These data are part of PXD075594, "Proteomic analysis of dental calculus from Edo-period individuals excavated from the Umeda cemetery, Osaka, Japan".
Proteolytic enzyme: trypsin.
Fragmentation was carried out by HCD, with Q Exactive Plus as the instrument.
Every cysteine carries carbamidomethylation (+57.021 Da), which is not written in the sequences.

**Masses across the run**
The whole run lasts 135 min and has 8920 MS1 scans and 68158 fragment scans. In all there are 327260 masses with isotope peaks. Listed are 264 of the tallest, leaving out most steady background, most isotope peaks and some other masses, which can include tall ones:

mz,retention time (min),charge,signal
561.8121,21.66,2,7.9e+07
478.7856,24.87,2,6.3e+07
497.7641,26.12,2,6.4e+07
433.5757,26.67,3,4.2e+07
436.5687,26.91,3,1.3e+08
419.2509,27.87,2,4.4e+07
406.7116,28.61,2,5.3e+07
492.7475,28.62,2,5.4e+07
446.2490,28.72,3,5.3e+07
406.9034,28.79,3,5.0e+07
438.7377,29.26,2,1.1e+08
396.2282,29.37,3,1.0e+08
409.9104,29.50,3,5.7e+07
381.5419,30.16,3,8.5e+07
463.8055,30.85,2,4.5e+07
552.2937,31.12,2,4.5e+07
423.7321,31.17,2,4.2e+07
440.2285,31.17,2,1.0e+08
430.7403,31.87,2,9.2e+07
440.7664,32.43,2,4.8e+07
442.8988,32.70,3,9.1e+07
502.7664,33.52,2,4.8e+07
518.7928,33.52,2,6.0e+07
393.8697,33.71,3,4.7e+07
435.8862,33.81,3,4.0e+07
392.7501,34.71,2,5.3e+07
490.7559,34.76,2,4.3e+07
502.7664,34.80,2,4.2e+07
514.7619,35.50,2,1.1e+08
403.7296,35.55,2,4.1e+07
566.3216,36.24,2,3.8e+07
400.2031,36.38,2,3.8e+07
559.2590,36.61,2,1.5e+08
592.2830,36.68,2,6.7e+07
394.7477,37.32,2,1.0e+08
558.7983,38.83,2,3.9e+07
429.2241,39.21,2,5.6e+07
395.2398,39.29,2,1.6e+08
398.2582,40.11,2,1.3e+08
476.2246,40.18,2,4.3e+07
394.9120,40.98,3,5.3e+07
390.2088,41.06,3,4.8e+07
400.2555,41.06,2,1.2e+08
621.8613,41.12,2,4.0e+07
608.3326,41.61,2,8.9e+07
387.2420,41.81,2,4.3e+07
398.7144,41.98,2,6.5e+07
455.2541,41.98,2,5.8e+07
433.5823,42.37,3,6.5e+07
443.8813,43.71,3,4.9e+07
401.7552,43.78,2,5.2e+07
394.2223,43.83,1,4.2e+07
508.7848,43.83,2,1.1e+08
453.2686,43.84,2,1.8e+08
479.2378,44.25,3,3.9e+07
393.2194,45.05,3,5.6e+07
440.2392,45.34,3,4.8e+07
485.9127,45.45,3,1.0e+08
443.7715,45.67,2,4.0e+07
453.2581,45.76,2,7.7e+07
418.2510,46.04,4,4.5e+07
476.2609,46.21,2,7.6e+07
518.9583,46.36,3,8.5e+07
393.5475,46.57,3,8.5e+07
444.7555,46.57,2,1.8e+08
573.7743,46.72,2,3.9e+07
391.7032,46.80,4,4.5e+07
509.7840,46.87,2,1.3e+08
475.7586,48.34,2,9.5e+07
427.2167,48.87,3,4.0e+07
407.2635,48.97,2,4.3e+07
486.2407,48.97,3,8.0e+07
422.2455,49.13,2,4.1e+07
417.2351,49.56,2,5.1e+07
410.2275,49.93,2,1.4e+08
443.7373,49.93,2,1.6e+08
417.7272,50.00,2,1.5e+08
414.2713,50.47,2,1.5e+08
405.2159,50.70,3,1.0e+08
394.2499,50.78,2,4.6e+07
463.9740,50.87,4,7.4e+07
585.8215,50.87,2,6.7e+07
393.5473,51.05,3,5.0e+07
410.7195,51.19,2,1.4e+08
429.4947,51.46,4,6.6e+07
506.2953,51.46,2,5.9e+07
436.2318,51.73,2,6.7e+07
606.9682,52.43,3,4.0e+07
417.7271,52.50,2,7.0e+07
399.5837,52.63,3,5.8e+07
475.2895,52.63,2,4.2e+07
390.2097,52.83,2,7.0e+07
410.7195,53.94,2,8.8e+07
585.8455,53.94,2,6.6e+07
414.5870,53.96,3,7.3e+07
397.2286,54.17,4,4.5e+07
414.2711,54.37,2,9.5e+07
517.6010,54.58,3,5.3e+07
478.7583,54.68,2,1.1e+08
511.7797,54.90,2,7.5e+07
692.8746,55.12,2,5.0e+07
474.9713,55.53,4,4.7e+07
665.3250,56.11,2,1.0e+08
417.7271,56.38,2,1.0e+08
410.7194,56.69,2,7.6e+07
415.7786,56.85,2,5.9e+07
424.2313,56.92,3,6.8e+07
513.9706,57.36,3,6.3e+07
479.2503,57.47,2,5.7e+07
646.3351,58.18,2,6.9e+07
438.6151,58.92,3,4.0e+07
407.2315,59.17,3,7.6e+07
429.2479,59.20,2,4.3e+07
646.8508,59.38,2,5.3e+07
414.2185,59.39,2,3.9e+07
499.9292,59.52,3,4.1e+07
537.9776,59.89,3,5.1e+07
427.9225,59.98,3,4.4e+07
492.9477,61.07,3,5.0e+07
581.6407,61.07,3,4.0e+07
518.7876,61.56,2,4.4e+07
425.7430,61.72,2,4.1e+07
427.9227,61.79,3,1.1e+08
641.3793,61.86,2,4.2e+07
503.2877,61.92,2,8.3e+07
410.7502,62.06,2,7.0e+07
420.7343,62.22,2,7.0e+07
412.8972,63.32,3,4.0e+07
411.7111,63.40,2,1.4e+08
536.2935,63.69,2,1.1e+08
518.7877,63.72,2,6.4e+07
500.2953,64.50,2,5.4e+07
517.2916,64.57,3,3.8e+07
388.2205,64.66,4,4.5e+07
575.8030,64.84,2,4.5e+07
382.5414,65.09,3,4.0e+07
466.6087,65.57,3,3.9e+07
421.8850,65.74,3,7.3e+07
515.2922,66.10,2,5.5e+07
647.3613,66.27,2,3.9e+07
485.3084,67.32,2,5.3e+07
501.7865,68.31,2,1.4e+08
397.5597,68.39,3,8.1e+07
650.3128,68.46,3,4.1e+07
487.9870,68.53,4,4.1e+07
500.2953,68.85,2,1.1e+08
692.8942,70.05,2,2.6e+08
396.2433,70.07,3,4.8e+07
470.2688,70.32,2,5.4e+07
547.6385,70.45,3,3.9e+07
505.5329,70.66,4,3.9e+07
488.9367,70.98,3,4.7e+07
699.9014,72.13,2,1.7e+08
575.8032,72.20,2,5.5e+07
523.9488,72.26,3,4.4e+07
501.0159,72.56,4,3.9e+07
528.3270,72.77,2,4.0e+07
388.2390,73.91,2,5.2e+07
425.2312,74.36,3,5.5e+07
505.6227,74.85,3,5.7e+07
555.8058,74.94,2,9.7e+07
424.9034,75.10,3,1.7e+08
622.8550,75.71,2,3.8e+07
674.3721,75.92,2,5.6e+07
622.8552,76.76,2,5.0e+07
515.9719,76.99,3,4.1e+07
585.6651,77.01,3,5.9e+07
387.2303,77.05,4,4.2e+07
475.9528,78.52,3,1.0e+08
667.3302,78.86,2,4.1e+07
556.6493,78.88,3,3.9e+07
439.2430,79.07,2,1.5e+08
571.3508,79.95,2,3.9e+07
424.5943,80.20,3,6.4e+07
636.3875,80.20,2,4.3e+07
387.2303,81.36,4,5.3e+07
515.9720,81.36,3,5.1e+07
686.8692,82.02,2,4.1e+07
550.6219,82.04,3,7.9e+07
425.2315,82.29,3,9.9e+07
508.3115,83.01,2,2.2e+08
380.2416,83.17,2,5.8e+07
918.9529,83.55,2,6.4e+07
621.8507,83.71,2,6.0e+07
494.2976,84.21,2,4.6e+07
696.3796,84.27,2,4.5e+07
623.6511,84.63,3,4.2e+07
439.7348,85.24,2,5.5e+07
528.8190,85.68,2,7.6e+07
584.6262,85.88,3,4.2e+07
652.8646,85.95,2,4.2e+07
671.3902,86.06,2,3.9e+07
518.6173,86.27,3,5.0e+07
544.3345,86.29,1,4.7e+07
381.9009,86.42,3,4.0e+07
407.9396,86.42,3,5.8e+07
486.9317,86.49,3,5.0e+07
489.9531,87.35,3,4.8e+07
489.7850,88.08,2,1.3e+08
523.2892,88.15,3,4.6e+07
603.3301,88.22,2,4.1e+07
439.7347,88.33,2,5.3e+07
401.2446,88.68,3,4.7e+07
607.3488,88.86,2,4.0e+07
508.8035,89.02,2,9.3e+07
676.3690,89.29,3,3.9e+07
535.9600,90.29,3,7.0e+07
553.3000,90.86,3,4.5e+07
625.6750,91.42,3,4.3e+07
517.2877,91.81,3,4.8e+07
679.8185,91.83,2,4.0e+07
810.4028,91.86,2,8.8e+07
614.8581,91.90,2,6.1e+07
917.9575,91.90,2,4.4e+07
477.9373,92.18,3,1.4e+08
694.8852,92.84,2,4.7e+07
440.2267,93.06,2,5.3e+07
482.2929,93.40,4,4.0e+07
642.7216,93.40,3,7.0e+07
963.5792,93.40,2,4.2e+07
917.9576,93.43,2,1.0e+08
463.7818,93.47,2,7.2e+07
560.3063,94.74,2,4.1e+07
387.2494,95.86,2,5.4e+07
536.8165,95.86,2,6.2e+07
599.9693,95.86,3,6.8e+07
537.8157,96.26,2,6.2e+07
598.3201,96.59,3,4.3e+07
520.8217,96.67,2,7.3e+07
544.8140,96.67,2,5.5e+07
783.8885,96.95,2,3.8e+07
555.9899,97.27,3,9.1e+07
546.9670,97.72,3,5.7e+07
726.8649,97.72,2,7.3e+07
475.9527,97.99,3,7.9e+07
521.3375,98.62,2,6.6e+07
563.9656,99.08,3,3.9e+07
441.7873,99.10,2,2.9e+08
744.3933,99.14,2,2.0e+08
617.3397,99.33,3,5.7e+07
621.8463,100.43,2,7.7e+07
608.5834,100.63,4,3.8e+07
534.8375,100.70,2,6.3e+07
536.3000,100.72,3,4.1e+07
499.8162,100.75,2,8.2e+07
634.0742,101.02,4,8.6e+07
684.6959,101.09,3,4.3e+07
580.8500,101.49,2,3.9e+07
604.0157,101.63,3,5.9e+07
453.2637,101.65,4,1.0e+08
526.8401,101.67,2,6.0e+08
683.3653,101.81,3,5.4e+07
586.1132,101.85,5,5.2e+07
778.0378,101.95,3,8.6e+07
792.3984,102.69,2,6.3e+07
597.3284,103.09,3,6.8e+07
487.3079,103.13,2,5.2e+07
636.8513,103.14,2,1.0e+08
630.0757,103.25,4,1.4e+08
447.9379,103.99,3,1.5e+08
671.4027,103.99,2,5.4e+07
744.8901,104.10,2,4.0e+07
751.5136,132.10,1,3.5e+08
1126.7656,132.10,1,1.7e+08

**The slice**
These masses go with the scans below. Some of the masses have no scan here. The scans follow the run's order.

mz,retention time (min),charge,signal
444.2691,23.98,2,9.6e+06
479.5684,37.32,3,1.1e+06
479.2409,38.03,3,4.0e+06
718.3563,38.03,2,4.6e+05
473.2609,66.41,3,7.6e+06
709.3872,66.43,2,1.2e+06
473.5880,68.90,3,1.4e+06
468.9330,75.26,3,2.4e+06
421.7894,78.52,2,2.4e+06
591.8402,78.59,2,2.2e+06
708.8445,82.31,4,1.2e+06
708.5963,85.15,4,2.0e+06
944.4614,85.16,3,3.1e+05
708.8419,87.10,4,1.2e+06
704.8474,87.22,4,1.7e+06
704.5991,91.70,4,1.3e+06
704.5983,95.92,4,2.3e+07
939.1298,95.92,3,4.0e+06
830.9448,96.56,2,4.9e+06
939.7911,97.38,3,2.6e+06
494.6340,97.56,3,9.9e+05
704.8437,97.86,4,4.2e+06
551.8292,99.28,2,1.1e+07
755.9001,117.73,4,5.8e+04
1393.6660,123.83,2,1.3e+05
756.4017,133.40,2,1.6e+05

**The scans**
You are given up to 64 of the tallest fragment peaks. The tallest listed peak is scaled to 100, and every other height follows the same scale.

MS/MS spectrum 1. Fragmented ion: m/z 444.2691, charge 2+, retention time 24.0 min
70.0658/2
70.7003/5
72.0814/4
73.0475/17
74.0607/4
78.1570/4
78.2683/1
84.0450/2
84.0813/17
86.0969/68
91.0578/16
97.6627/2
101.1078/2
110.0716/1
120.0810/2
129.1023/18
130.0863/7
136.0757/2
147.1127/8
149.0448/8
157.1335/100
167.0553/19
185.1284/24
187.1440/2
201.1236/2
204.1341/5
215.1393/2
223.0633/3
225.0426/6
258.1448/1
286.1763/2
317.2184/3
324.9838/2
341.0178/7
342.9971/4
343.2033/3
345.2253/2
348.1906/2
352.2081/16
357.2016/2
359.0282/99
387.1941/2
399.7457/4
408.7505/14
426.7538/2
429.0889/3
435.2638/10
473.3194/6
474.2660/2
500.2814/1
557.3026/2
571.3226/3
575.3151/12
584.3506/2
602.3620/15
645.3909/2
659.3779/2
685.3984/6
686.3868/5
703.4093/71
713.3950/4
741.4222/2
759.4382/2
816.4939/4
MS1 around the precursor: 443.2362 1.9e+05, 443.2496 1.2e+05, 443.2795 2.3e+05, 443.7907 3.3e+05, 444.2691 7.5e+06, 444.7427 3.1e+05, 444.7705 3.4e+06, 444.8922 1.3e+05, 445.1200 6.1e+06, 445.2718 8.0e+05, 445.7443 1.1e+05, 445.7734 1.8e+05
Best candidate: ALTERLGK
Certainty: very strong, 99%
What each peak is:
ion	m/z
a2	157.1335
y6	703.4093
immonium L/I	86.0969
b2	185.1284
y1-18	129.1023
immonium K-17	84.0813
y6^2	352.2081
y5	602.3620
y7^2	408.7505
prec-18^2	435.2638
y1	147.1127
y1-17	130.0863
y4	473.3194
y6-18	685.3984
y2	204.1341
y6-17	686.3868
y7	816.4939
y7-18^2	399.7457
immonium T	74.0607
b5	571.3226
y6-18^2	343.2033
y3	317.2184
LT-28 internal	187.1440
y5-18	584.3506
b7	741.4222
LT internal	215.1393
immonium K	101.1078
b3	286.1763
immonium E-18	84.0450
LTER internal	500.2814

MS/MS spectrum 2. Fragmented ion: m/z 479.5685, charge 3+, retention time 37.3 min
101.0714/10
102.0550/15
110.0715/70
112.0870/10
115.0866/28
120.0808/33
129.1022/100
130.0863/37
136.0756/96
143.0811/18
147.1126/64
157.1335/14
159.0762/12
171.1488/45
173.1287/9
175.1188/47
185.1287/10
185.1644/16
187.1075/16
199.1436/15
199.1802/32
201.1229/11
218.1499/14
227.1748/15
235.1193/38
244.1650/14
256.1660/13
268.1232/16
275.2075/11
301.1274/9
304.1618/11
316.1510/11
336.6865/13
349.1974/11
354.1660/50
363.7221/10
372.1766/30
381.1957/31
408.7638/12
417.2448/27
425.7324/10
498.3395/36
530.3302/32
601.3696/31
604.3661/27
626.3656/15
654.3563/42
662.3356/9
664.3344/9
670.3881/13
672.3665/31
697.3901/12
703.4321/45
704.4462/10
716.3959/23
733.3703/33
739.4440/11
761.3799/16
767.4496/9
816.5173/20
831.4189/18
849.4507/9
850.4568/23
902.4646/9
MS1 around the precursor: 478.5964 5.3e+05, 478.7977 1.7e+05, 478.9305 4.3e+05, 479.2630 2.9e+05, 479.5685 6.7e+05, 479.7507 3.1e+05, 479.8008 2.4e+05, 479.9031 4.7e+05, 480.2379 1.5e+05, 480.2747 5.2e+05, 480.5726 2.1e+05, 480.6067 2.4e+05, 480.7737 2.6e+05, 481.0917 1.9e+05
Best candidate: HPHYADN[Deamidated]ALLER
Certainty: very strong, 99%
What each peak is:
ion	m/z
immonium Y	136.0756
immonium H	110.0715
b3-18	354.1660
y1	175.1188
b2	235.1193
y4	530.3302
y5	601.3696
b3	372.1766
y3	417.2448
y6	716.3959
y7	831.4189
b4^2	268.1232
immonium E	102.0550
y2	304.1618
immonium R-17	112.0870
y8	902.4646

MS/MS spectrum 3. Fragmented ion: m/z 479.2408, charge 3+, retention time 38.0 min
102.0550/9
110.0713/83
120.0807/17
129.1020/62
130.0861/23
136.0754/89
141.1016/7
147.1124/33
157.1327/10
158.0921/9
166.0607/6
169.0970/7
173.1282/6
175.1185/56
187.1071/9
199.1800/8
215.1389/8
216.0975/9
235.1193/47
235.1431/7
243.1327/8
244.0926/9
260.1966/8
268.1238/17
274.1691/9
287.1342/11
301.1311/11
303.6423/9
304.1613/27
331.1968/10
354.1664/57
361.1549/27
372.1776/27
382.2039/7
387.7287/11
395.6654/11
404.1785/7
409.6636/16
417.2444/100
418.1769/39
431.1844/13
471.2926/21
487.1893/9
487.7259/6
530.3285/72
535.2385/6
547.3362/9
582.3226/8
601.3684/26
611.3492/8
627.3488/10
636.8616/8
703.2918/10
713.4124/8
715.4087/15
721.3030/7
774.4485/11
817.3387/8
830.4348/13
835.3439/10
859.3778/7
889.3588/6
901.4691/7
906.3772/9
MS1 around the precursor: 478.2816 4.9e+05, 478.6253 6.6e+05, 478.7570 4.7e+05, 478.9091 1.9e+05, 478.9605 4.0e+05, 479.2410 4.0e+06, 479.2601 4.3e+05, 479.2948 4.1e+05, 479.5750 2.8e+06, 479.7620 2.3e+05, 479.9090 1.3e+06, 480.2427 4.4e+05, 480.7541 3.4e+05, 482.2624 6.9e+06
Against scan 2, the neutral mass is about 0.98 Da lighter. The peaks in common include that scan's b2, b3, b4^2, y1, y2, y3, y4 and y5. Moved by the same mass: scan 2's y6 to 715.4087, y7 to 830.4348, y8 to 901.4691.
Best candidate: HPHYADNALLER
Certainty: very strong, 99%
What each peak is:
ion	m/z
y3	417.2444
immonium Y	136.0754
immonium H	110.0713
y4	530.3285
b3-18	354.1664
y1	175.1185
b2	235.1193
b7^2	418.1769
y2	304.1613
b3	372.1776
b6^2	361.1549
y5	601.3684
b4^2	268.1238
b7-17^2	409.6636
y6	715.4087
y7	830.4348
HY internal	301.1311
y2-17	287.1342
b7	835.3439
b6-18	703.2918
immonium E	102.0550
y1-17	158.0921
b8	906.3772
b5^2	303.6423
HYAD internal	487.1893
LE-28 internal	215.1389
LE internal	243.1327
b7-18	817.3387
b6	721.3030
y8	901.4691
b8-17	889.3588
b4	535.2385

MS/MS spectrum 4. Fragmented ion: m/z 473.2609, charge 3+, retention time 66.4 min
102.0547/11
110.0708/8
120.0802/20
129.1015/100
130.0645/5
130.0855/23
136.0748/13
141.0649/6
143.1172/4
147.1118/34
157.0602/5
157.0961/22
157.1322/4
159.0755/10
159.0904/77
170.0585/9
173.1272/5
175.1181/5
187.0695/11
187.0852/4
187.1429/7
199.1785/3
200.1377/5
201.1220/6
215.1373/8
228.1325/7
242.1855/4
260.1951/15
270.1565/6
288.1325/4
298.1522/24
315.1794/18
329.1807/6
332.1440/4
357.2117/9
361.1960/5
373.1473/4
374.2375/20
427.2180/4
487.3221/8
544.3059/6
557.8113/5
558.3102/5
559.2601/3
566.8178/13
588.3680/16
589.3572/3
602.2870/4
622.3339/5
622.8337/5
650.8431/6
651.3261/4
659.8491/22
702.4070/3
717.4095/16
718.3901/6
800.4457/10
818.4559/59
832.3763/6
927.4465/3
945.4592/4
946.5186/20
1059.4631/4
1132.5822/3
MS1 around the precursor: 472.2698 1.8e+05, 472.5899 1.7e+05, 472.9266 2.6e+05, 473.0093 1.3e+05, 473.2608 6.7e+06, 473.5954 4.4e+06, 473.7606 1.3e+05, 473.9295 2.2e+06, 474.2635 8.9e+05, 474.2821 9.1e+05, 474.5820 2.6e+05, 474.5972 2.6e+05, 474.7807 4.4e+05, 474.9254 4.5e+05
Best candidate: VGEWKTETINLK
Certainty: very strong, 99%
What each peak is:
ion	m/z
a2	129.1015
immonium W	159.0904
y7	818.4559
y1	147.1118
y1-17	130.0855
y11^2	659.8491
b2	157.0961
y3	374.2375
WK internal	315.1794
y5	588.3680
y6	717.4095
y2	260.1951
y9^2	566.8178
GE internal	187.0695
immonium E	102.0547
GE-28 internal	159.0755
y7-18	800.4457
y3-17	357.2117
TI internal	215.1373
y4	487.3221
TI-28 internal	187.1429
IN internal	228.1325
TIN internal	329.1807
y11-18^2	650.8431
IN-28 internal	200.1377
y9-17^2	558.3102
y10-18^2 13C	622.8337
y9-18^2	557.8113
y10-18^2	622.3339
GEW internal	373.1473
TET internal	332.1440
y2-18	242.1855

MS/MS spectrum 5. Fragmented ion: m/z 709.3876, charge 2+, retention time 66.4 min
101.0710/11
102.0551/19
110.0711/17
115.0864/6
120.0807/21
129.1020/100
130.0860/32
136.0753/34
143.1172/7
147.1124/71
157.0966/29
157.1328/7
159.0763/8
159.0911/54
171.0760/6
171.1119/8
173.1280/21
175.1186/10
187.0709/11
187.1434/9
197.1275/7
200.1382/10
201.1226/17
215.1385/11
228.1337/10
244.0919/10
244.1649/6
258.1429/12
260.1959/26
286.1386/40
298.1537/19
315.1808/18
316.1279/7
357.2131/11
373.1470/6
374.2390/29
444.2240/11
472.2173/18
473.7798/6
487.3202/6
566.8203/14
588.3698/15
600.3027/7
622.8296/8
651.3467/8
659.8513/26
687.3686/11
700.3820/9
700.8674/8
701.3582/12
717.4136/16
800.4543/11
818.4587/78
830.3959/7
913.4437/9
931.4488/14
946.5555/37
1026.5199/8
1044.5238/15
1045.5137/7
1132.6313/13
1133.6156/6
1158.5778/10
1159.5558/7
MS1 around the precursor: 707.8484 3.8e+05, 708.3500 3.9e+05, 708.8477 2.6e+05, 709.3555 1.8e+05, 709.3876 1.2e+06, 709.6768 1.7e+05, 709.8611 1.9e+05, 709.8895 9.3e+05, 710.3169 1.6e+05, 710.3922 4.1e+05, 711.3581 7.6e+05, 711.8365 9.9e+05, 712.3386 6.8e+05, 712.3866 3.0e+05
The same neutral mass as scan 4, at another charge and at about the same time. Shared peaks include that scan's y2, y3, y4, y5, y6, y7, y9^2 and y11^2.
Best candidate: VGEWKTETINLK
Certainty: very strong, 99%
What each peak is:
ion	m/z
a2	129.1020
y7	818.4587
y1	147.1124
immonium W	159.0911
b3	286.1386
y8	946.5555
y1-17	130.0860
y3	374.2390
b2	157.0966
y2	260.1959
y11^2	659.8513
immonium E	102.0551
WK internal	315.1808
b4	472.2173
y6	717.4136
b9	1044.5238
y5	588.3698
b8	931.4488
y9^2	566.8203
y9	1132.6313
b6	701.3582
a3	258.1429
TI internal	215.1385
GE internal	187.0709
a4	444.2240
y3-17	357.2131
y7-18	800.4543
b10	1158.5778
IN internal	228.1337
IN-28 internal	200.1382
b8-18	913.4437
TI-28 internal	187.1434
prec-18^2	700.3820
GE-28 internal	159.0763
y10-17^2	622.8296
prec-17^2	700.8674
b9-18	1026.5199
EW internal	316.1279
b7	830.3959
TI-18 internal	197.1275
y8^2	473.7798
y4	487.3202
GEW internal	373.1470

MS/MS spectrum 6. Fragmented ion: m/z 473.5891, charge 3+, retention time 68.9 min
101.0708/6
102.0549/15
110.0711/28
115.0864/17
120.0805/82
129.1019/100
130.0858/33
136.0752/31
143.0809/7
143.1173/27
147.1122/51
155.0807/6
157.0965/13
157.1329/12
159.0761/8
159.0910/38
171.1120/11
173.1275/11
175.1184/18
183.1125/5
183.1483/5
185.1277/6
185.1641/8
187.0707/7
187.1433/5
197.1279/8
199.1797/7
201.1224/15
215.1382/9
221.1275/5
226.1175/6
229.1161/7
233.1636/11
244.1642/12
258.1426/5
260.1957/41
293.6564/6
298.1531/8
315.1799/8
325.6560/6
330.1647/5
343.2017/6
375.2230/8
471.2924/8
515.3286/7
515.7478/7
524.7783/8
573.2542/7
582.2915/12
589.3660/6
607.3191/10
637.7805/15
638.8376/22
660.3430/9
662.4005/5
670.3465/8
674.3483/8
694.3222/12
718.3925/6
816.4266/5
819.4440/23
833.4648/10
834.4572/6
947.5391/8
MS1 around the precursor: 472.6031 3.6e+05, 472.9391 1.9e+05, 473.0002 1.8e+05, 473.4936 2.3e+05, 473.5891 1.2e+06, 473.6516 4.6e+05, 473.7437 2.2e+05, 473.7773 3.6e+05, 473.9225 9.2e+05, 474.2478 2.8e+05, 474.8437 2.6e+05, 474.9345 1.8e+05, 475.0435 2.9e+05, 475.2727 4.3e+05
Relative to scan 4, the neutral mass is about 0.98 Da heavier. Shared peaks include scan 4's b2, y1 and y2. Moved by the same mass, divided by the ion's charge: that scan's y3 to 375.2230, y6 to 718.3925, y7 to 819.4440, y11^2 to 660.3430.
Best candidate: VGEWKTETIN[Deamidated]LK
Certainty: very strong, 99%
What each peak is:
ion	m/z
a2	129.1019
y1	147.1122
y2	260.1957
immonium W	159.0910
y1-17	130.0858
y7	819.4440
immonium E	102.0549
b2	157.0965
y11^2	660.3430
y3	375.2230
y8	947.5391
y6	718.3925
a3	258.1426
TIN[Deamidated] internal	330.1647

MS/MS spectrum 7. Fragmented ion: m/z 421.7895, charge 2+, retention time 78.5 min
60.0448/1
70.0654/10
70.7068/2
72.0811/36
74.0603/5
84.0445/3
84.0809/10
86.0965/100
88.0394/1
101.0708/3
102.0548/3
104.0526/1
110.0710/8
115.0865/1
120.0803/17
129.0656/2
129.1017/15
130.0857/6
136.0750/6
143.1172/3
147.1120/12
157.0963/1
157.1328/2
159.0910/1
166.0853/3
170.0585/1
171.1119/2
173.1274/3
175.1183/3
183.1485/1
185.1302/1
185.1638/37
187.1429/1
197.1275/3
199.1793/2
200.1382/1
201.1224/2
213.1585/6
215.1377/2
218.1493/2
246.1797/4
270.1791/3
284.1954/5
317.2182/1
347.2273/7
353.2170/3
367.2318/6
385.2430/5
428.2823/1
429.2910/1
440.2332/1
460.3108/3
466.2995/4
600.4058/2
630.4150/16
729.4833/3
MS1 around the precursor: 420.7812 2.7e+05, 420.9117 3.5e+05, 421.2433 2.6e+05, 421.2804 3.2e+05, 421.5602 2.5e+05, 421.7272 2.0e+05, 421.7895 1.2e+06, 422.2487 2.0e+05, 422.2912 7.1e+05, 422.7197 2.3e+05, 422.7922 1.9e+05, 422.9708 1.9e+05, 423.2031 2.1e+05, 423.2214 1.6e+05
Best candidate: LVGLITVK
Certainty: strong, 95%
What each peak is:
ion	m/z
immonium L/I	86.0965
a2	185.1638
immonium V	72.0811
y6	630.4150
y1-18	129.1017
y1	147.1120
immonium K-17	84.0809
y3	347.2273
b2	213.1585
y1-17	130.0857
GLIT internal	385.2430
GLI internal	284.1954
immonium T	74.0603
y2	246.1797
GL-28 internal	143.1172
TV-28 internal	173.1274
y7	729.4833
b3	270.1791
IT-18 internal	197.1275
y4	460.3108
GL internal	171.1119
TV internal	201.1224
IT internal	215.1377
IT-28 internal	187.1429
VG internal	157.0963

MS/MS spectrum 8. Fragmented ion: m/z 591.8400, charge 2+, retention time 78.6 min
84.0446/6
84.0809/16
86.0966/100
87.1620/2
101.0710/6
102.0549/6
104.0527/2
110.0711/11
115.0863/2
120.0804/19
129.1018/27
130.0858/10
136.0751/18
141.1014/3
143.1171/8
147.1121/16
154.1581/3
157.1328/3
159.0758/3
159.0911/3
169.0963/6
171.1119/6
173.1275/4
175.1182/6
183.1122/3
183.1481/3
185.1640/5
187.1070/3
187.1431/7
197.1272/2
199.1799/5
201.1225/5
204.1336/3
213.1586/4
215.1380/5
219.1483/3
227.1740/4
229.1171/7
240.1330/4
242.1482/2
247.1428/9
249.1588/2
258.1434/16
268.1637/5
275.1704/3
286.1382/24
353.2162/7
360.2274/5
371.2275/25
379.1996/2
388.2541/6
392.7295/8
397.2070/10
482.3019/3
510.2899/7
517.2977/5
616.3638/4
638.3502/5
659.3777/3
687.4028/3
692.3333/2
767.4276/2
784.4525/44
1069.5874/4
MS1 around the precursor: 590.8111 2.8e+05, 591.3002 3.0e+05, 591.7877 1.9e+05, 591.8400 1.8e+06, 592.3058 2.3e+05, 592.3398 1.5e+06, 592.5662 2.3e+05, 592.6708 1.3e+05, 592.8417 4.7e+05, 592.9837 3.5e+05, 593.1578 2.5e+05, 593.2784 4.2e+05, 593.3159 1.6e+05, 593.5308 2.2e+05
Best candidate: LN[Deamidated]GIPAVELQK
Certainty: very strong, 99%
What each peak is:
ion	m/z
immonium L/I	86.0966
y7	784.4525
y1-18	129.1018
y3-17	371.2275
b3	286.1382
y1	147.1121
immonium K-17	84.0809
a3	258.1434
y1-17	130.0858
PAVE internal	397.2070
GI-28 internal	143.1171
y7^2	392.7295
PAVEL internal	510.2899
b2	229.1171
PA internal	169.0963
immonium E	102.0549
y3	388.2541
GI internal	171.1119
immonium Q	101.0710
immonium E-18	84.0446
GIP internal	268.1637
y4	517.2977
PAVELQ internal	638.3502
a2	201.1225
y10	1069.5874
y5	616.3638
PA-28 internal	141.1014
y6	687.4028
y2	275.1704
LQ internal	242.1482
y7-17	767.4276

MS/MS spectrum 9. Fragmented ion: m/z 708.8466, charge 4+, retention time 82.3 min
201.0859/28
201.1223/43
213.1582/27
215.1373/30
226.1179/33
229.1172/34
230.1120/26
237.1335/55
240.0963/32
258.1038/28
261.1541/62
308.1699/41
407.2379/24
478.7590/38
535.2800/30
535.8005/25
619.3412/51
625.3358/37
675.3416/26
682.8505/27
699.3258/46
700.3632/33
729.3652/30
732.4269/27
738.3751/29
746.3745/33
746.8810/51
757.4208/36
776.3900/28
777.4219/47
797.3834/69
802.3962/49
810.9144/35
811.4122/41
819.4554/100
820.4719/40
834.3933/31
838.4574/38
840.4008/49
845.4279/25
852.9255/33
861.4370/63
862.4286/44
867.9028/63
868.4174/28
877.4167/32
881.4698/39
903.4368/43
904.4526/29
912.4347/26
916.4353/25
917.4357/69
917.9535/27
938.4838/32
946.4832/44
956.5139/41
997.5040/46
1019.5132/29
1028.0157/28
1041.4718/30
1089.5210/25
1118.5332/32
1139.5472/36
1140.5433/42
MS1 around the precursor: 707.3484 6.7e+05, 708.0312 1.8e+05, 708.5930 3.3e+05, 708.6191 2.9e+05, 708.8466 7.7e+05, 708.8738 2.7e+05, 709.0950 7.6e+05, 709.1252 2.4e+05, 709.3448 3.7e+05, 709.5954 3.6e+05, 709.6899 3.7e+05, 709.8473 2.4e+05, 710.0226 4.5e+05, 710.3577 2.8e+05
Best candidate: LAEQGM[Oxidation]ADRVVEACTDLHSIGSTLNK with an M+1 precursor
Certainty: strong, 90%
What each peak is:
ion	m/z
y8	819.4554
y22^3	797.3834
y2	261.1541
y6	619.3412
y9	956.5139
y9^2	478.7590
y20^3	729.3652
b19-18^2	1041.4718
y7	732.4269

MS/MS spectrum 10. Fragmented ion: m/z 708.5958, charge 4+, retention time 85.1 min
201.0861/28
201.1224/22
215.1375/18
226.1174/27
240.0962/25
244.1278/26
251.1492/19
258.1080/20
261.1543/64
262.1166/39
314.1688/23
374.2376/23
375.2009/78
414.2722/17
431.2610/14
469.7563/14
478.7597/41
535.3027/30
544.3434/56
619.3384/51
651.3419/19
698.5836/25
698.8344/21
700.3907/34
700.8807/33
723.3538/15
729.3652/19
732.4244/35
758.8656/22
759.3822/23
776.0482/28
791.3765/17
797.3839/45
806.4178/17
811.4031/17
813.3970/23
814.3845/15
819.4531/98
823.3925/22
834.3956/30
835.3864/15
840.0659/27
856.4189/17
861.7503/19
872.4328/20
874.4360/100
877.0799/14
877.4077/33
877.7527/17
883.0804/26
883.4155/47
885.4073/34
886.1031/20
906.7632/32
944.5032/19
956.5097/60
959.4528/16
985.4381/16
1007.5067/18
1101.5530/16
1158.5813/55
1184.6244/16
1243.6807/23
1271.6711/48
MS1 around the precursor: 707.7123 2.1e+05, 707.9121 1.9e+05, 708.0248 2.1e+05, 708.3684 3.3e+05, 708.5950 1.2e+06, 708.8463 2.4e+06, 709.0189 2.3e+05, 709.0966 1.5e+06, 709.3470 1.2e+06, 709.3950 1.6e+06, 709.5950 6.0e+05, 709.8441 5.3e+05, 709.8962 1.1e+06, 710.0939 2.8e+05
Best candidate: LAEQGM[Oxidation]ADRVVEACTDLHSIGSTLNK
Certainty: very strong, 99%
What each peak is:
ion	m/z
y8	819.4531
y2	261.1543
y9	956.5097
y6	619.3384
y24^3 13C	883.4155
y22^3	797.3839
y9^2	478.7597
y7	732.4244
y25^3	906.7632
y10^2	535.3027
y23^3	840.0659
y24^3	883.0804
y2-17	244.1278
b3	314.1688
y3	374.2376
y15^2	823.3925
y14^2	758.8656
y20^3	729.3652
y11	1184.6244
y13^2	723.3538
y15-18^2	814.3845
y9-18^2	469.7563

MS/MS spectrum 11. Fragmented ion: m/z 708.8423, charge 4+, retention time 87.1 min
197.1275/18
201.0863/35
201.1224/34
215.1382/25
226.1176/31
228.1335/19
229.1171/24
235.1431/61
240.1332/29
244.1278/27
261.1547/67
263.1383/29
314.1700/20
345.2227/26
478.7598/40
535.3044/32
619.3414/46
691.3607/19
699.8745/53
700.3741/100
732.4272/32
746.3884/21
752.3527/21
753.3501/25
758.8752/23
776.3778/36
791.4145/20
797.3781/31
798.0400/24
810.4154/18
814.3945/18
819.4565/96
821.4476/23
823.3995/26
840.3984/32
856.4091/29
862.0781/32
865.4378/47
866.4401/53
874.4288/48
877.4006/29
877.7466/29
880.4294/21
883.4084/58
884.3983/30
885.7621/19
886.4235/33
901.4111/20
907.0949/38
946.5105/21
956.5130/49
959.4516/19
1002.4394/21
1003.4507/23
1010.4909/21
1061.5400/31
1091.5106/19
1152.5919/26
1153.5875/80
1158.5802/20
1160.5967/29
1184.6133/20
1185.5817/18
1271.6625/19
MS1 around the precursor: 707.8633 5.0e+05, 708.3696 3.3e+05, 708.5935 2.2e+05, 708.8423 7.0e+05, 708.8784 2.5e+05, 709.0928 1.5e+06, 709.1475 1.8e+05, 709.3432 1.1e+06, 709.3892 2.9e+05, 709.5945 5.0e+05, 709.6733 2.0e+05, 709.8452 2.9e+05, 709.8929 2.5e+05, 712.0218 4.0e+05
Compared with scan 10, the neutral mass is about 0.99 Da heavier. The peaks in common include scan 10's y8, y9, y9^2, y10^2, y11, y14^2, y15^2 and y22^3. Shifted by that mass, divided by the ion's charge: that scan's y23^3 to 840.3984, y24^3 to 883.4084, y25^3 to 907.0949.
Best candidate: LAEQ[Deamidated]GM[Oxidation]ADRVVEACTDLHSIGSTLNK
Certainty: moderate, 65%
Alternatives: LAEQGM[Oxidation]ADRVVEACTDLHSIGSTLNK with an M+1 precursor (very weak, 20%)
What each peak is, taking the likeliest candidate:
ion	m/z
y8	819.4565
y2	261.1547
y24^3	883.4084
y9	956.5130
y6	619.3414
y9^2	478.7598
y25^3	907.0949
y23^3	840.3984
y10^2	535.3044
y7	732.4272
y22^3	797.3781
y2-17	244.1278
y15^2	823.3995
y14^2	758.8752
b3	314.1700
y11	1184.6133
y15-18^2	814.3945

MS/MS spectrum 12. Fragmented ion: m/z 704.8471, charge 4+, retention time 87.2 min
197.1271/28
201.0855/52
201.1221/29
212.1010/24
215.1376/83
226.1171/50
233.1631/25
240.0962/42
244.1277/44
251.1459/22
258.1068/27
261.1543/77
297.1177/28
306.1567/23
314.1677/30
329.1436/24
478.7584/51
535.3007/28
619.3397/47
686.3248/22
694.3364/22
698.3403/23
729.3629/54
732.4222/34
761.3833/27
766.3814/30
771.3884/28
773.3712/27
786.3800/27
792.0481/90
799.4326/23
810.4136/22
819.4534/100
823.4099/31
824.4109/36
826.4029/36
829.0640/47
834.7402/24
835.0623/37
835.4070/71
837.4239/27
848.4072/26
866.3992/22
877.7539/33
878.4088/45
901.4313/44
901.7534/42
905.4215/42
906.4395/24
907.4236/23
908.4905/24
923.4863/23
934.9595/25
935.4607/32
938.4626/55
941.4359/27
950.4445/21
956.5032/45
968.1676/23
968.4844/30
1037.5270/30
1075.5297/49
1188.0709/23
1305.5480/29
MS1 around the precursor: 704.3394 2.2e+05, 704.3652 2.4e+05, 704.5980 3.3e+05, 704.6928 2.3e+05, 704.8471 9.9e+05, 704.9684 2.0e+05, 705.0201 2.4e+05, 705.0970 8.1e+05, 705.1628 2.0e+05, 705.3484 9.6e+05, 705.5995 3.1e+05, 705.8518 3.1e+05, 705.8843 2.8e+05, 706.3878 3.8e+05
Best candidate: LAEQ[Deamidated]GMADRVVEACTDLHSIGSTLNK
Certainty: very weak, 30%
Alternatives: LAEQGMADRVVEACTDLHSIGSTLNK with an M+1 precursor (very weak, 10%)
What each peak is, taking the likeliest candidate:
ion	m/z
y8	819.4534
y22^3	792.0481
y2	261.1543
y20^3	729.3629
y9^2	478.7584
y6	619.3397
y9	956.5032
y2-17	244.1277
y25^3	901.7534
y23^3	835.0623
y7	732.4222
b3	314.1677
y10^2	535.3007
b13^2	686.3248

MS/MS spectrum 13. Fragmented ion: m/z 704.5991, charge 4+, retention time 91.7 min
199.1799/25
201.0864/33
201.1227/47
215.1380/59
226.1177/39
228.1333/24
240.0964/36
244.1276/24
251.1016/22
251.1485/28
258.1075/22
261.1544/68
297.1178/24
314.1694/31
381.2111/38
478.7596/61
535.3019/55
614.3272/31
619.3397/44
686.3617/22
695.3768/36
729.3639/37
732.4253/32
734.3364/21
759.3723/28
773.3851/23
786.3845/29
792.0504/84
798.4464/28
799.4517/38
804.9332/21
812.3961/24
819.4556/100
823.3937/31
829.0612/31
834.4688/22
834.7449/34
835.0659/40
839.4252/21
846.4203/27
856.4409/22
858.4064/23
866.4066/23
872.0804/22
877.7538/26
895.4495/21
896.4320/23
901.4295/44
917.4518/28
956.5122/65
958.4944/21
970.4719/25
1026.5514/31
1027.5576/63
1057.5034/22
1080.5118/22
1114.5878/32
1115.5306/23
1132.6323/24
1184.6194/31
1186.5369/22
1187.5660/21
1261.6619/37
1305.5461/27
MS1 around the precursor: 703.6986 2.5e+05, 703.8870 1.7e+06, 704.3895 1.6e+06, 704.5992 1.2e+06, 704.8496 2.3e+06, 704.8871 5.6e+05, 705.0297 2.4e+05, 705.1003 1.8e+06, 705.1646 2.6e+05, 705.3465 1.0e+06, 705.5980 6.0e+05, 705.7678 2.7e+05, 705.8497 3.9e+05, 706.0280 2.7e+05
Relative to scan 10, this peptide measures about 15.99 Da lighter. Shared peaks include that scan's y7, y8, y9, y9^2, y10^2, y11, y15^2 and y20^3. Moved by the same mass, divided by the ion's charge: scan 10's y22^3 to 792.0504, y23^3 to 834.7449, y24^3 to 877.7538, y25^3 to 901.4295.
Best candidate: LAEQGMADRVVEACTDLHSIGSTLNK
Certainty: very strong, 99%
What each peak is:
ion	m/z
y8	819.4556
y22^3	792.0504
y2	261.1544
y9	956.5122
y9^2	478.7596
y10^2	535.3019
y6	619.3397
y25^3	901.4295
y20^3	729.3639
y23^3	834.7449
y7	732.4253
y11	1184.6194
y15^2	823.3937
b3	314.1694
y24^3	877.7538
y2-17	244.1276
y22^2	1187.5660

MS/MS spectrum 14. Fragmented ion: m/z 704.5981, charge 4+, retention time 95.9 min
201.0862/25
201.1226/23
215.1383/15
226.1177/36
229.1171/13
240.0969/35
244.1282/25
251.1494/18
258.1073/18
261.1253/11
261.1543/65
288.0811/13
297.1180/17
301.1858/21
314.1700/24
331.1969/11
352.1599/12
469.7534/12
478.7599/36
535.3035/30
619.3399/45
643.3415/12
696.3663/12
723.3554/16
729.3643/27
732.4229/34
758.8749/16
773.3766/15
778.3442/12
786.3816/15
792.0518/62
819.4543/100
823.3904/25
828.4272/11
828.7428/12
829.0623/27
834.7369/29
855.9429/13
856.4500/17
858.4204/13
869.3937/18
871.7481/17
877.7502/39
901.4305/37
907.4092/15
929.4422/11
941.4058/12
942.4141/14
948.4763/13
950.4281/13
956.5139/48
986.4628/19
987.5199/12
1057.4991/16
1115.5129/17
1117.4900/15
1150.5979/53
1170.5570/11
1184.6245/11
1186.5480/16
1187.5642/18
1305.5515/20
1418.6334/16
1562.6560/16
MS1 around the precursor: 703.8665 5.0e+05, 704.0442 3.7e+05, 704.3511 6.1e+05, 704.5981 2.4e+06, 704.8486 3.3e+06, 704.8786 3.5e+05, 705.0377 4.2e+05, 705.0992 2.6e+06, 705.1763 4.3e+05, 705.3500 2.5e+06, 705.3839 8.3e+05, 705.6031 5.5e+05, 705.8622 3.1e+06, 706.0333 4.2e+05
Same precursor as scan 13, but 4 min later. Shared peaks include that scan's y11, y15^2, y20^3, y22^2, y22^3, y23^3, y24^3 and y25^3.
Best candidate: LAEQGMADRVVEACTDLHSIGSTLNK
Certainty: very strong, 99%
What each peak is:
ion	m/z
y8	819.4543
y2	261.1543
y22^3	792.0518
y9	956.5139
y6	619.3399
y24^3	877.7502
y25^3	901.4305
y9^2	478.7599
EQ-18 internal	240.0969
y7	732.4229
y10^2	535.3035
y23^3	834.7369
y20^3	729.3643
AE internal	201.0862
y2-17	244.1282
y15^2	823.3904
b3	314.1700
SI internal	201.1226
LH internal	251.1494
EQ internal	258.1073
y22^2	1187.5642
y14^2	758.8749
y13^2	723.3554
TL internal	215.1383
VE internal	229.1171
y9-18^2	469.7534
y12^2	643.3415
y11	1184.6245

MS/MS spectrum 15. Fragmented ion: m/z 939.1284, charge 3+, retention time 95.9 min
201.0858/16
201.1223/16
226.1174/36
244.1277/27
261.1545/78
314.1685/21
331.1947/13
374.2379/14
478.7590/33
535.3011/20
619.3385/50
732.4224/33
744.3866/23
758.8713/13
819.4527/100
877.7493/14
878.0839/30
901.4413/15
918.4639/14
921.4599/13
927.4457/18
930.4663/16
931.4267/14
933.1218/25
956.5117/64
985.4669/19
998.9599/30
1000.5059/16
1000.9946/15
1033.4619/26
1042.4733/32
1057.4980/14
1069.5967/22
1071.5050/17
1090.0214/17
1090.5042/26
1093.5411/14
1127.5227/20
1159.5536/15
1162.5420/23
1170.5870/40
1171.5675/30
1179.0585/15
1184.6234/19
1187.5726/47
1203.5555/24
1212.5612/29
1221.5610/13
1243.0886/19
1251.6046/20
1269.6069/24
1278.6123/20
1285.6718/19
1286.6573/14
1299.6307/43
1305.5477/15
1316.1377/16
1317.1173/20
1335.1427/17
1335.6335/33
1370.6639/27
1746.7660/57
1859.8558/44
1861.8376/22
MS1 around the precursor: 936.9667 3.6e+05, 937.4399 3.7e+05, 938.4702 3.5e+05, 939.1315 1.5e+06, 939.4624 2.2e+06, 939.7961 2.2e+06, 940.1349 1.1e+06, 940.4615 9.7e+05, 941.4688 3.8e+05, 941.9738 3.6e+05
The same neutral mass as scan 14, at another charge and at about the same time. Shared peaks include scan 14's y8, y9, y9^2, y10^2, y11, y14^2, y22^2 and y24^3.
Best candidate: LAEQGMADRVVEACTDLHSIGSTLNK
Certainty: very strong, 99%
What each peak is:
ion	m/z
y8	819.4527
y2	261.1545
y9	956.5117
b16	1746.7660
y6	619.3385
y22^2	1187.5726
b17	1859.8558
b12	1299.6307
b11	1170.5870
y9^2	478.7590
y7	732.4224
b19^2	1042.4733
b18^2	998.9599
y24^3 13C	878.0839
b23-18^2	1212.5612
b13	1370.6639
y2-17	244.1277
b20-17^2	1090.5042
b19-18^2	1033.4619
prec-18^3	933.1218
b24-17^2	1269.6069
y10	1069.5967
b3	314.1685
y23^2	1251.6046
b21^2	1127.5227
y10^2	535.3011
y11	1184.6234
y23-17^2	1243.0886
y12	1285.6718
b20-18^2	1090.0214
SI internal	201.1223
AE internal	201.0858
y18^2	1000.5059
y22-17^2	1179.0585
y20^2	1093.5411
y3	374.2379
y24^3	877.7493
y14^2	758.8713
b23^2	1221.5610

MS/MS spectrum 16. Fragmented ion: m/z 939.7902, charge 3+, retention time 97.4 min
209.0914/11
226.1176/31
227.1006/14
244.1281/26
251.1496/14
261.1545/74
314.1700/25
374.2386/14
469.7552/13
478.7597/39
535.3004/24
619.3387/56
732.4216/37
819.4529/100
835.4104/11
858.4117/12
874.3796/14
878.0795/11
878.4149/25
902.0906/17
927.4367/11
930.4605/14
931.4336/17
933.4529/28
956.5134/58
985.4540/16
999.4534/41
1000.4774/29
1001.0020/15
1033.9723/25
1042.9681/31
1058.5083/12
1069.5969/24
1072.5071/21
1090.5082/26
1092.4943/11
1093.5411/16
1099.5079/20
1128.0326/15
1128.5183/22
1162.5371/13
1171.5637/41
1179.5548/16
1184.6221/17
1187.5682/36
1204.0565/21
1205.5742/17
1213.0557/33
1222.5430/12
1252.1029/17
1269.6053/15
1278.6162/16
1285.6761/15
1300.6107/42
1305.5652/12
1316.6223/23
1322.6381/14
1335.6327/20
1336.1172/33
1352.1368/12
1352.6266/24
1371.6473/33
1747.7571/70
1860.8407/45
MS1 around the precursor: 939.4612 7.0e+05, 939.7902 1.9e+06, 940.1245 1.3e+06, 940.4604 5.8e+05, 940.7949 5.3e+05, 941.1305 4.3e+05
Best candidate: LAEQ[Deamidated]GMADRVVEACTDLHSIGSTLNK with an M+1 precursor
Certainty: strong, 90%
What each peak is:
ion	m/z
y8	819.4529
y2	261.1545
b16	1747.7571
y9	956.5134
y6	619.3387
b17	1860.8407
b12	1300.6107
b11	1171.5637
b18^2	999.4534
y9^2	478.7597
y7	732.4216
y22^2	1187.5682
b23-18^2	1213.0557
b13	1371.6473
b19^2	1042.9681
prec-18^3	933.4529
b20-18^2	1090.5082
y2-17	244.1281
b19-18^2	1033.9723
b3	314.1700
y24^3 13C	878.4149
y10^2	535.3004
y10	1069.5969
y24^2	1316.6223
b10	1072.5071
b20^2	1099.5079
b25^2	1335.6327
y11	1184.6221
y23^2	1252.1029
y20^2	1093.5411
b24^2	1278.6162
b21^2	1128.0326
y12	1285.6761
b24-18^2	1269.6053
LH internal	251.1496
y3	374.2386
b16^2	874.3796
b22-18^2	1162.5371
y9-18^2	469.7552
y25^2	1352.1368
y24^3	878.0795

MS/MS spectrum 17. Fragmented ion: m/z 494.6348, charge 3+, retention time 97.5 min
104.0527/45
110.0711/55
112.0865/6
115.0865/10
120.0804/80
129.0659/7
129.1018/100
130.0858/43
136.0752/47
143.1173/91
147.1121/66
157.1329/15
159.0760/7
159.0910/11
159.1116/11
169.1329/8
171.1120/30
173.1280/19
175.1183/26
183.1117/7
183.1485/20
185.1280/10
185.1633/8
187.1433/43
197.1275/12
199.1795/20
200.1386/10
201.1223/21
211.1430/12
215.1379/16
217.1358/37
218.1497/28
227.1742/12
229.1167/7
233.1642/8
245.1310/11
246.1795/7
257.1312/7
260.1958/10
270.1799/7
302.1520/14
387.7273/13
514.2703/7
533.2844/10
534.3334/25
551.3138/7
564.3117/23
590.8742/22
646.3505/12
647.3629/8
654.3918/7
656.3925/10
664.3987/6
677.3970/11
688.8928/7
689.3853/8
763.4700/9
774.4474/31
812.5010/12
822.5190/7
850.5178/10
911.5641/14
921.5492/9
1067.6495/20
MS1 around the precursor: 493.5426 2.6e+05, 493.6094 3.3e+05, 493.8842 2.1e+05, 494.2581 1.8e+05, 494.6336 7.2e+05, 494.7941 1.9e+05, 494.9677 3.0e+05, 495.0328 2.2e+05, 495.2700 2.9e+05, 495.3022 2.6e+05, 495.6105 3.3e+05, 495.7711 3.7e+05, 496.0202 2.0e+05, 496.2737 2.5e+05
Best candidate: GLMLGVVLREPVAK
Certainty: very strong, 98%
What each peak is:
ion	m/z
y1-18	129.1018
a2	143.1173
y1	147.1121
immonium M	104.0527
y1-17	130.0858
b2	171.1120
y2	218.1497
y10^2	534.3334
y11^2	590.8742
y2-17	201.1223
y10	1067.6495
y8	911.5641
b3	302.1520
y7	812.5010
y3^2	159.1116
y2-18	200.1386
y12^2	656.3925
LGV internal	270.1799
immonium R-17	112.0865

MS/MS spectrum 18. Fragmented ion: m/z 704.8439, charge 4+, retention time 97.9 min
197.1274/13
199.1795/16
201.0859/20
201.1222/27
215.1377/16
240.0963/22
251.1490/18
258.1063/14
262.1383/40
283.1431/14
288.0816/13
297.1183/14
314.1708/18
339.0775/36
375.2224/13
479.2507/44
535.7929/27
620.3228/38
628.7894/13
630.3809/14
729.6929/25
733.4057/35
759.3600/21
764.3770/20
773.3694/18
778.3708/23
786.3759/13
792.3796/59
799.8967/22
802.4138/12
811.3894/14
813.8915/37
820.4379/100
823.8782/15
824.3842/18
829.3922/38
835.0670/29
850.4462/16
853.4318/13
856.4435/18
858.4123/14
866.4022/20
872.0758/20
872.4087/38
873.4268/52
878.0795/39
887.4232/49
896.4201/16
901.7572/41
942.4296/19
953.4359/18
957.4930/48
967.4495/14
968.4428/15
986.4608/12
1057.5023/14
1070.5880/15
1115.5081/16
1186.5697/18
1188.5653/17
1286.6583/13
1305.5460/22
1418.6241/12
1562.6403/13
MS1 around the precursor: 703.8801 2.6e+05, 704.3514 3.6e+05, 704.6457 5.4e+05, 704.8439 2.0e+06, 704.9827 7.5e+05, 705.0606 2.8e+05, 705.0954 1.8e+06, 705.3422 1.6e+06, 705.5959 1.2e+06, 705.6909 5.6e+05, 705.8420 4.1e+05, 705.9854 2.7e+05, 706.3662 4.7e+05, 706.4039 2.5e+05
Relative to scan 13, this peptide measures about 0.98 Da heavier. Shared peaks include that scan's b3. Moved by the same mass: scan 13's y2 to 262.1383, y6 to 620.3228, y7 to 733.4057, y8 to 820.4379, y9 to 957.4930.
Best candidate: LAEQGMADRVVEACTDLHSIGSTLN[Deamidated]K
Certainty: very strong, 99%
What each peak is:
ion	m/z
y8	820.4379
y22^3	792.3796
y16^2	873.4268
y9	957.4930
y9^2	479.2507
y25^3	901.7572
y2	262.1383
y24^3	878.0795
y6	620.3228
y7	733.4057
y23^3	835.0670
y10^2	535.7929
SI internal	201.1222
y20^3	729.6929
EQ-18 internal	240.0963
y14^2	759.3600
AE internal	201.0859
y21^3	773.3694
LH internal	251.1490
b3	314.1708
y15^2 13C	824.3842
TL internal	215.1377
y15^2	823.8782
y10	1070.5880
EQ internal	258.1063
y12	1286.6583
TL-18 internal	197.1274
y3	375.2224

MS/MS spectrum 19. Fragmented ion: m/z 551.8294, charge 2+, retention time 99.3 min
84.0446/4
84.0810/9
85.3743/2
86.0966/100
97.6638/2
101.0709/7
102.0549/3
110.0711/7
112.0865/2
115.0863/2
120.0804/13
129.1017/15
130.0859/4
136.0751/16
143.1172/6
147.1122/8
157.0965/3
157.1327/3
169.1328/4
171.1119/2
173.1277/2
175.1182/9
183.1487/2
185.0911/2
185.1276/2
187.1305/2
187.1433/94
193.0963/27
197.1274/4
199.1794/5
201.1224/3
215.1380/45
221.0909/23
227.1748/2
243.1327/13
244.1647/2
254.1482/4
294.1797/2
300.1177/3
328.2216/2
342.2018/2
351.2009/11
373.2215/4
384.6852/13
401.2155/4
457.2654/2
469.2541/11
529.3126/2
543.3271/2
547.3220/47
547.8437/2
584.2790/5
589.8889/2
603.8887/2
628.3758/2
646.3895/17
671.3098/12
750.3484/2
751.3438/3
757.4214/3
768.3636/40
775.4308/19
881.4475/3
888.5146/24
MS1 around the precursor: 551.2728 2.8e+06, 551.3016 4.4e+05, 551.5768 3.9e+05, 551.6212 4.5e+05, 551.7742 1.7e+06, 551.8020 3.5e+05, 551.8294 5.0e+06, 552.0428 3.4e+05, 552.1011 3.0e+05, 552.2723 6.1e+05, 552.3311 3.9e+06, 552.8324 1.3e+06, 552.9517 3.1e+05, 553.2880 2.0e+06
Best candidate: TLIEVPVGFK
Certainty: very strong, 99%
What each peak is:
ion	m/z
immonium L/I	86.0966
a2	187.1433
y5	547.3220
b2	215.1380
y8	888.5146
y7	775.4308
y6	646.3895
y1-18	129.1017
IE internal	243.1327
immonium F	120.0804
y3	351.2009
immonium K-17	84.0810
y1	147.1122
LI-28 internal	199.1794
PVGF internal	401.2155
y1-17	130.0859
PVG internal	254.1482
immonium E-18	84.0446
b2-18	197.1274
y7-18	757.4214
immonium E	102.0549
VG internal	157.0965
IEV internal	342.2018
b3	328.2216
y2	294.1797
LI internal	227.1748
b4	457.2654

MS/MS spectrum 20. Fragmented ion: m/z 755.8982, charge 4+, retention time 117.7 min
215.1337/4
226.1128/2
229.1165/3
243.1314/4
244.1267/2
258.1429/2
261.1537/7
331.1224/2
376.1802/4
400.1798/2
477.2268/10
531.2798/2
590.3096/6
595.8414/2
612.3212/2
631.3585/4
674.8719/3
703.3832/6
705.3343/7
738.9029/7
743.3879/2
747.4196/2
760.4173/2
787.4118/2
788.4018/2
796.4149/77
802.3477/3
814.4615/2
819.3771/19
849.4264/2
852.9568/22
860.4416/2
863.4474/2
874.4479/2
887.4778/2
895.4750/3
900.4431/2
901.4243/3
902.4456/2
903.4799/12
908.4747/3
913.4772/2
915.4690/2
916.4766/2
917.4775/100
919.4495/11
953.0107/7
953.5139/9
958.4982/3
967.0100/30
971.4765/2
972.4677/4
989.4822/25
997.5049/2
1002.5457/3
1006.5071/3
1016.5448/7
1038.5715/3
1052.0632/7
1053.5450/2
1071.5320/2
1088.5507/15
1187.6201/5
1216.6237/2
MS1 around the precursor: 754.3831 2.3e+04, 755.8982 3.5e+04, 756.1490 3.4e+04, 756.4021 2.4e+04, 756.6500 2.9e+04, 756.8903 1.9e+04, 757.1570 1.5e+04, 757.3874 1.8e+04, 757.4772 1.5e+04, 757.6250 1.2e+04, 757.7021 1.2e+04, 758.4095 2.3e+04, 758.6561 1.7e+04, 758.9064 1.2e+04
Best candidate: IGRNYFRALVASGADLEVVAVNDLTDNK
Certainty: very strong, 99%
What each peak is:
ion	m/z
b17^2	917.4775
b15^2	796.4149
b18^2	967.0100
y9	989.4822
b16^2	852.9568
y7	819.3771
y10	1088.5507
y4	477.2268
b19^2	1016.5448
y2	261.1537
b20^2	1052.0632
y6	705.3343
b14^2	738.9029
y5	590.3096
b13^2	703.3832
y11	1187.6201
y3	376.1802
b11^2	631.3585
LE internal	243.1314
b17-18^2	908.4747
DL internal	229.1165
y7-17	802.3477
b12^2	674.8719
y8-17	901.4243
b18-17^2	958.4982
AVND internal	400.1798
y10-17	1071.5320
b15-18^2	787.4118
y2-17	244.1267
VAS internal	258.1429
b15^3	531.2798
y8-18	900.4431
b10^2	595.8414
TDN internal	331.1224
y9-18	971.4765

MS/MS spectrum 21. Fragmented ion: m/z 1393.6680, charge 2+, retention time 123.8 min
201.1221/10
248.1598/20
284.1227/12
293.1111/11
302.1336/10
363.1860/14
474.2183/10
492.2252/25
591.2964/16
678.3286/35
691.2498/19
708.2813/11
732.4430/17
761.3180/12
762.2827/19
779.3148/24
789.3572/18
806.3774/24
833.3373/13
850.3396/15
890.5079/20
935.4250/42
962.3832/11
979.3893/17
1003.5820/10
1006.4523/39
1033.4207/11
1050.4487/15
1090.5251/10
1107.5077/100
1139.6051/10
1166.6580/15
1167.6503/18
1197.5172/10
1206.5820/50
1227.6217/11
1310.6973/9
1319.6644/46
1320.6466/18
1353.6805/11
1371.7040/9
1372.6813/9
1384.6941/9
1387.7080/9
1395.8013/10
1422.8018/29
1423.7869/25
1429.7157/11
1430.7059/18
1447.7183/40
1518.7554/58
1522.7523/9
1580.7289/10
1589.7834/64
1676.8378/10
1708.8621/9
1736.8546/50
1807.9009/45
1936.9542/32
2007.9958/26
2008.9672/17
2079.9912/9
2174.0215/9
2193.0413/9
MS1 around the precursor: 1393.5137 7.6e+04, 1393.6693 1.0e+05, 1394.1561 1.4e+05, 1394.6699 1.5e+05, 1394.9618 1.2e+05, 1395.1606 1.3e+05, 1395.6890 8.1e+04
Best candidate: ATEYENAAEAFAAQLVTAEQSVEDTK
Certainty: strong, 90%
What each peak is:
ion	m/z
y10	1107.5077
y15	1589.7834
y14	1518.7554
y16	1736.8546
y11	1206.5820
y12	1319.6644
y17	1807.9009
y8	935.4250
y13	1447.7183
y9	1006.4523
y6	678.3286
y18	1936.9542
y19	2007.9958
y4	492.2252
b7	779.3148
y7	806.3774
y2	248.1598
b6-17	691.2498
b7-17	762.2827
y7-17	789.3572
y13-17	1430.7059
b9	979.3893
y5	591.2964
b10	1050.4487
y3	363.1860
b8-17	833.3373
b7-18	761.3180
b3-18	284.1227
EY internal	293.1111
b9-17	962.3832
y13-18	1429.7157
b6	708.2813
b10-17	1033.4207
b15	1580.7289
VT internal	201.1221
b3	302.1336
y4-18	474.2183
b11	1197.5172
y21	2193.0413

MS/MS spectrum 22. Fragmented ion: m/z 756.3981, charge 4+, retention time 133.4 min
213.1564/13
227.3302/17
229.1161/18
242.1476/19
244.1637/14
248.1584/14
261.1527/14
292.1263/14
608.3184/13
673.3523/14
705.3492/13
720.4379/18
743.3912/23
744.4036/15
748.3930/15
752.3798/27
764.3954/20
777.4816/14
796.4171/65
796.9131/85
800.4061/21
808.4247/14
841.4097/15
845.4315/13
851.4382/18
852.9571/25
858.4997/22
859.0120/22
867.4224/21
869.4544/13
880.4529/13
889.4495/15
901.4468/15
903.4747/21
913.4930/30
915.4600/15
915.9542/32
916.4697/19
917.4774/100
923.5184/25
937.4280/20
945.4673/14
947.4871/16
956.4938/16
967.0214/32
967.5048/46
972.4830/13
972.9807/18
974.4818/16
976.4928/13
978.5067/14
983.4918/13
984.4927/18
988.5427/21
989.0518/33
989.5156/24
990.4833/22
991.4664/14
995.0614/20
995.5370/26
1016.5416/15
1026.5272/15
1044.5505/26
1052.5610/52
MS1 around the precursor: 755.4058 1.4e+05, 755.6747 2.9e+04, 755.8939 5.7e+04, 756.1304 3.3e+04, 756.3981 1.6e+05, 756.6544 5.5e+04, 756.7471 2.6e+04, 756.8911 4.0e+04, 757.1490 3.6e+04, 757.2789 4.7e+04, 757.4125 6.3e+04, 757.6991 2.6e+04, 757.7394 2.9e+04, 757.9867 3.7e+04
Best candidate: IGRNYFRALVASGADLEVVAVN[Deamidated]DLTDNK with an M+1 precursor
Certainty: moderate, 70%
Alternatives: IGRNYFRALVASGADLEVVAVNDLTDNK with an M+2 precursor (very weak, 5%)
What each peak is, taking the likeliest candidate:
ion	m/z
b17^2	917.4774
b15^2 13C	796.9131
b15^2	796.4171
b18^2	967.0214
b16^2	852.9571
y9	990.4833
y15-17^2	800.4061
y14-18^2	764.3954
b19^2	1016.5416
b8	978.5067
y2	261.1527
y6	705.3492

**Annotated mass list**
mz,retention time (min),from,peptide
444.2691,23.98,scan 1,ALTERLGK
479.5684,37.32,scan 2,HPHYADN[Deamidated]ALLER
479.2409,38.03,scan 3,HPHYADNALLER
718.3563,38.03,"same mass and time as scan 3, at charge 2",HPHYADNALLER
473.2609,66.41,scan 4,VGEWKTETINLK
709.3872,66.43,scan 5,VGEWKTETINLK
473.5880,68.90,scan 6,VGEWKTETIN[Deamidated]LK
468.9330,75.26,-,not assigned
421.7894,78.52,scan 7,LVGLITVK
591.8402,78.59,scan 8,LN[Deamidated]GIPAVELQK
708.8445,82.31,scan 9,LAEQGM[Oxidation]ADRVVEACTDLHSIGSTLNK with an M+1 precursor
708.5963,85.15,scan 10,LAEQGM[Oxidation]ADRVVEACTDLHSIGSTLNK
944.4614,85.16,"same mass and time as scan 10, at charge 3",LAEQGM[Oxidation]ADRVVEACTDLHSIGSTLNK
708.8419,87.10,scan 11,LAEQ[Deamidated]GM[Oxidation]ADRVVEACTDLHSIGSTLNK (uncertain)
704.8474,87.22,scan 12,LAEQ[Deamidated]GMADRVVEACTDLHSIGSTLNK (only a guess)
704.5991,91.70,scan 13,LAEQGMADRVVEACTDLHSIGSTLNK
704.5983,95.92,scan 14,LAEQGMADRVVEACTDLHSIGSTLNK
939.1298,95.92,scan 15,LAEQGMADRVVEACTDLHSIGSTLNK
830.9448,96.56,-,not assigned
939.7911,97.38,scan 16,LAEQ[Deamidated]GMADRVVEACTDLHSIGSTLNK with an M+1 precursor
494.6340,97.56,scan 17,GLMLGVVLREPVAK
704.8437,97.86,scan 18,LAEQGMADRVVEACTDLHSIGSTLN[Deamidated]K
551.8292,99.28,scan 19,TLIEVPVGFK
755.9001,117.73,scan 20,IGRNYFRALVASGADLEVVAVNDLTDNK
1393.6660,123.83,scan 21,ATEYENAAEAFAAQLVTAEQSVEDTK
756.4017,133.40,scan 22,IGRNYFRALVASGADLEVVAVN[Deamidated]DLTDNK with an M+1 precursor (uncertain)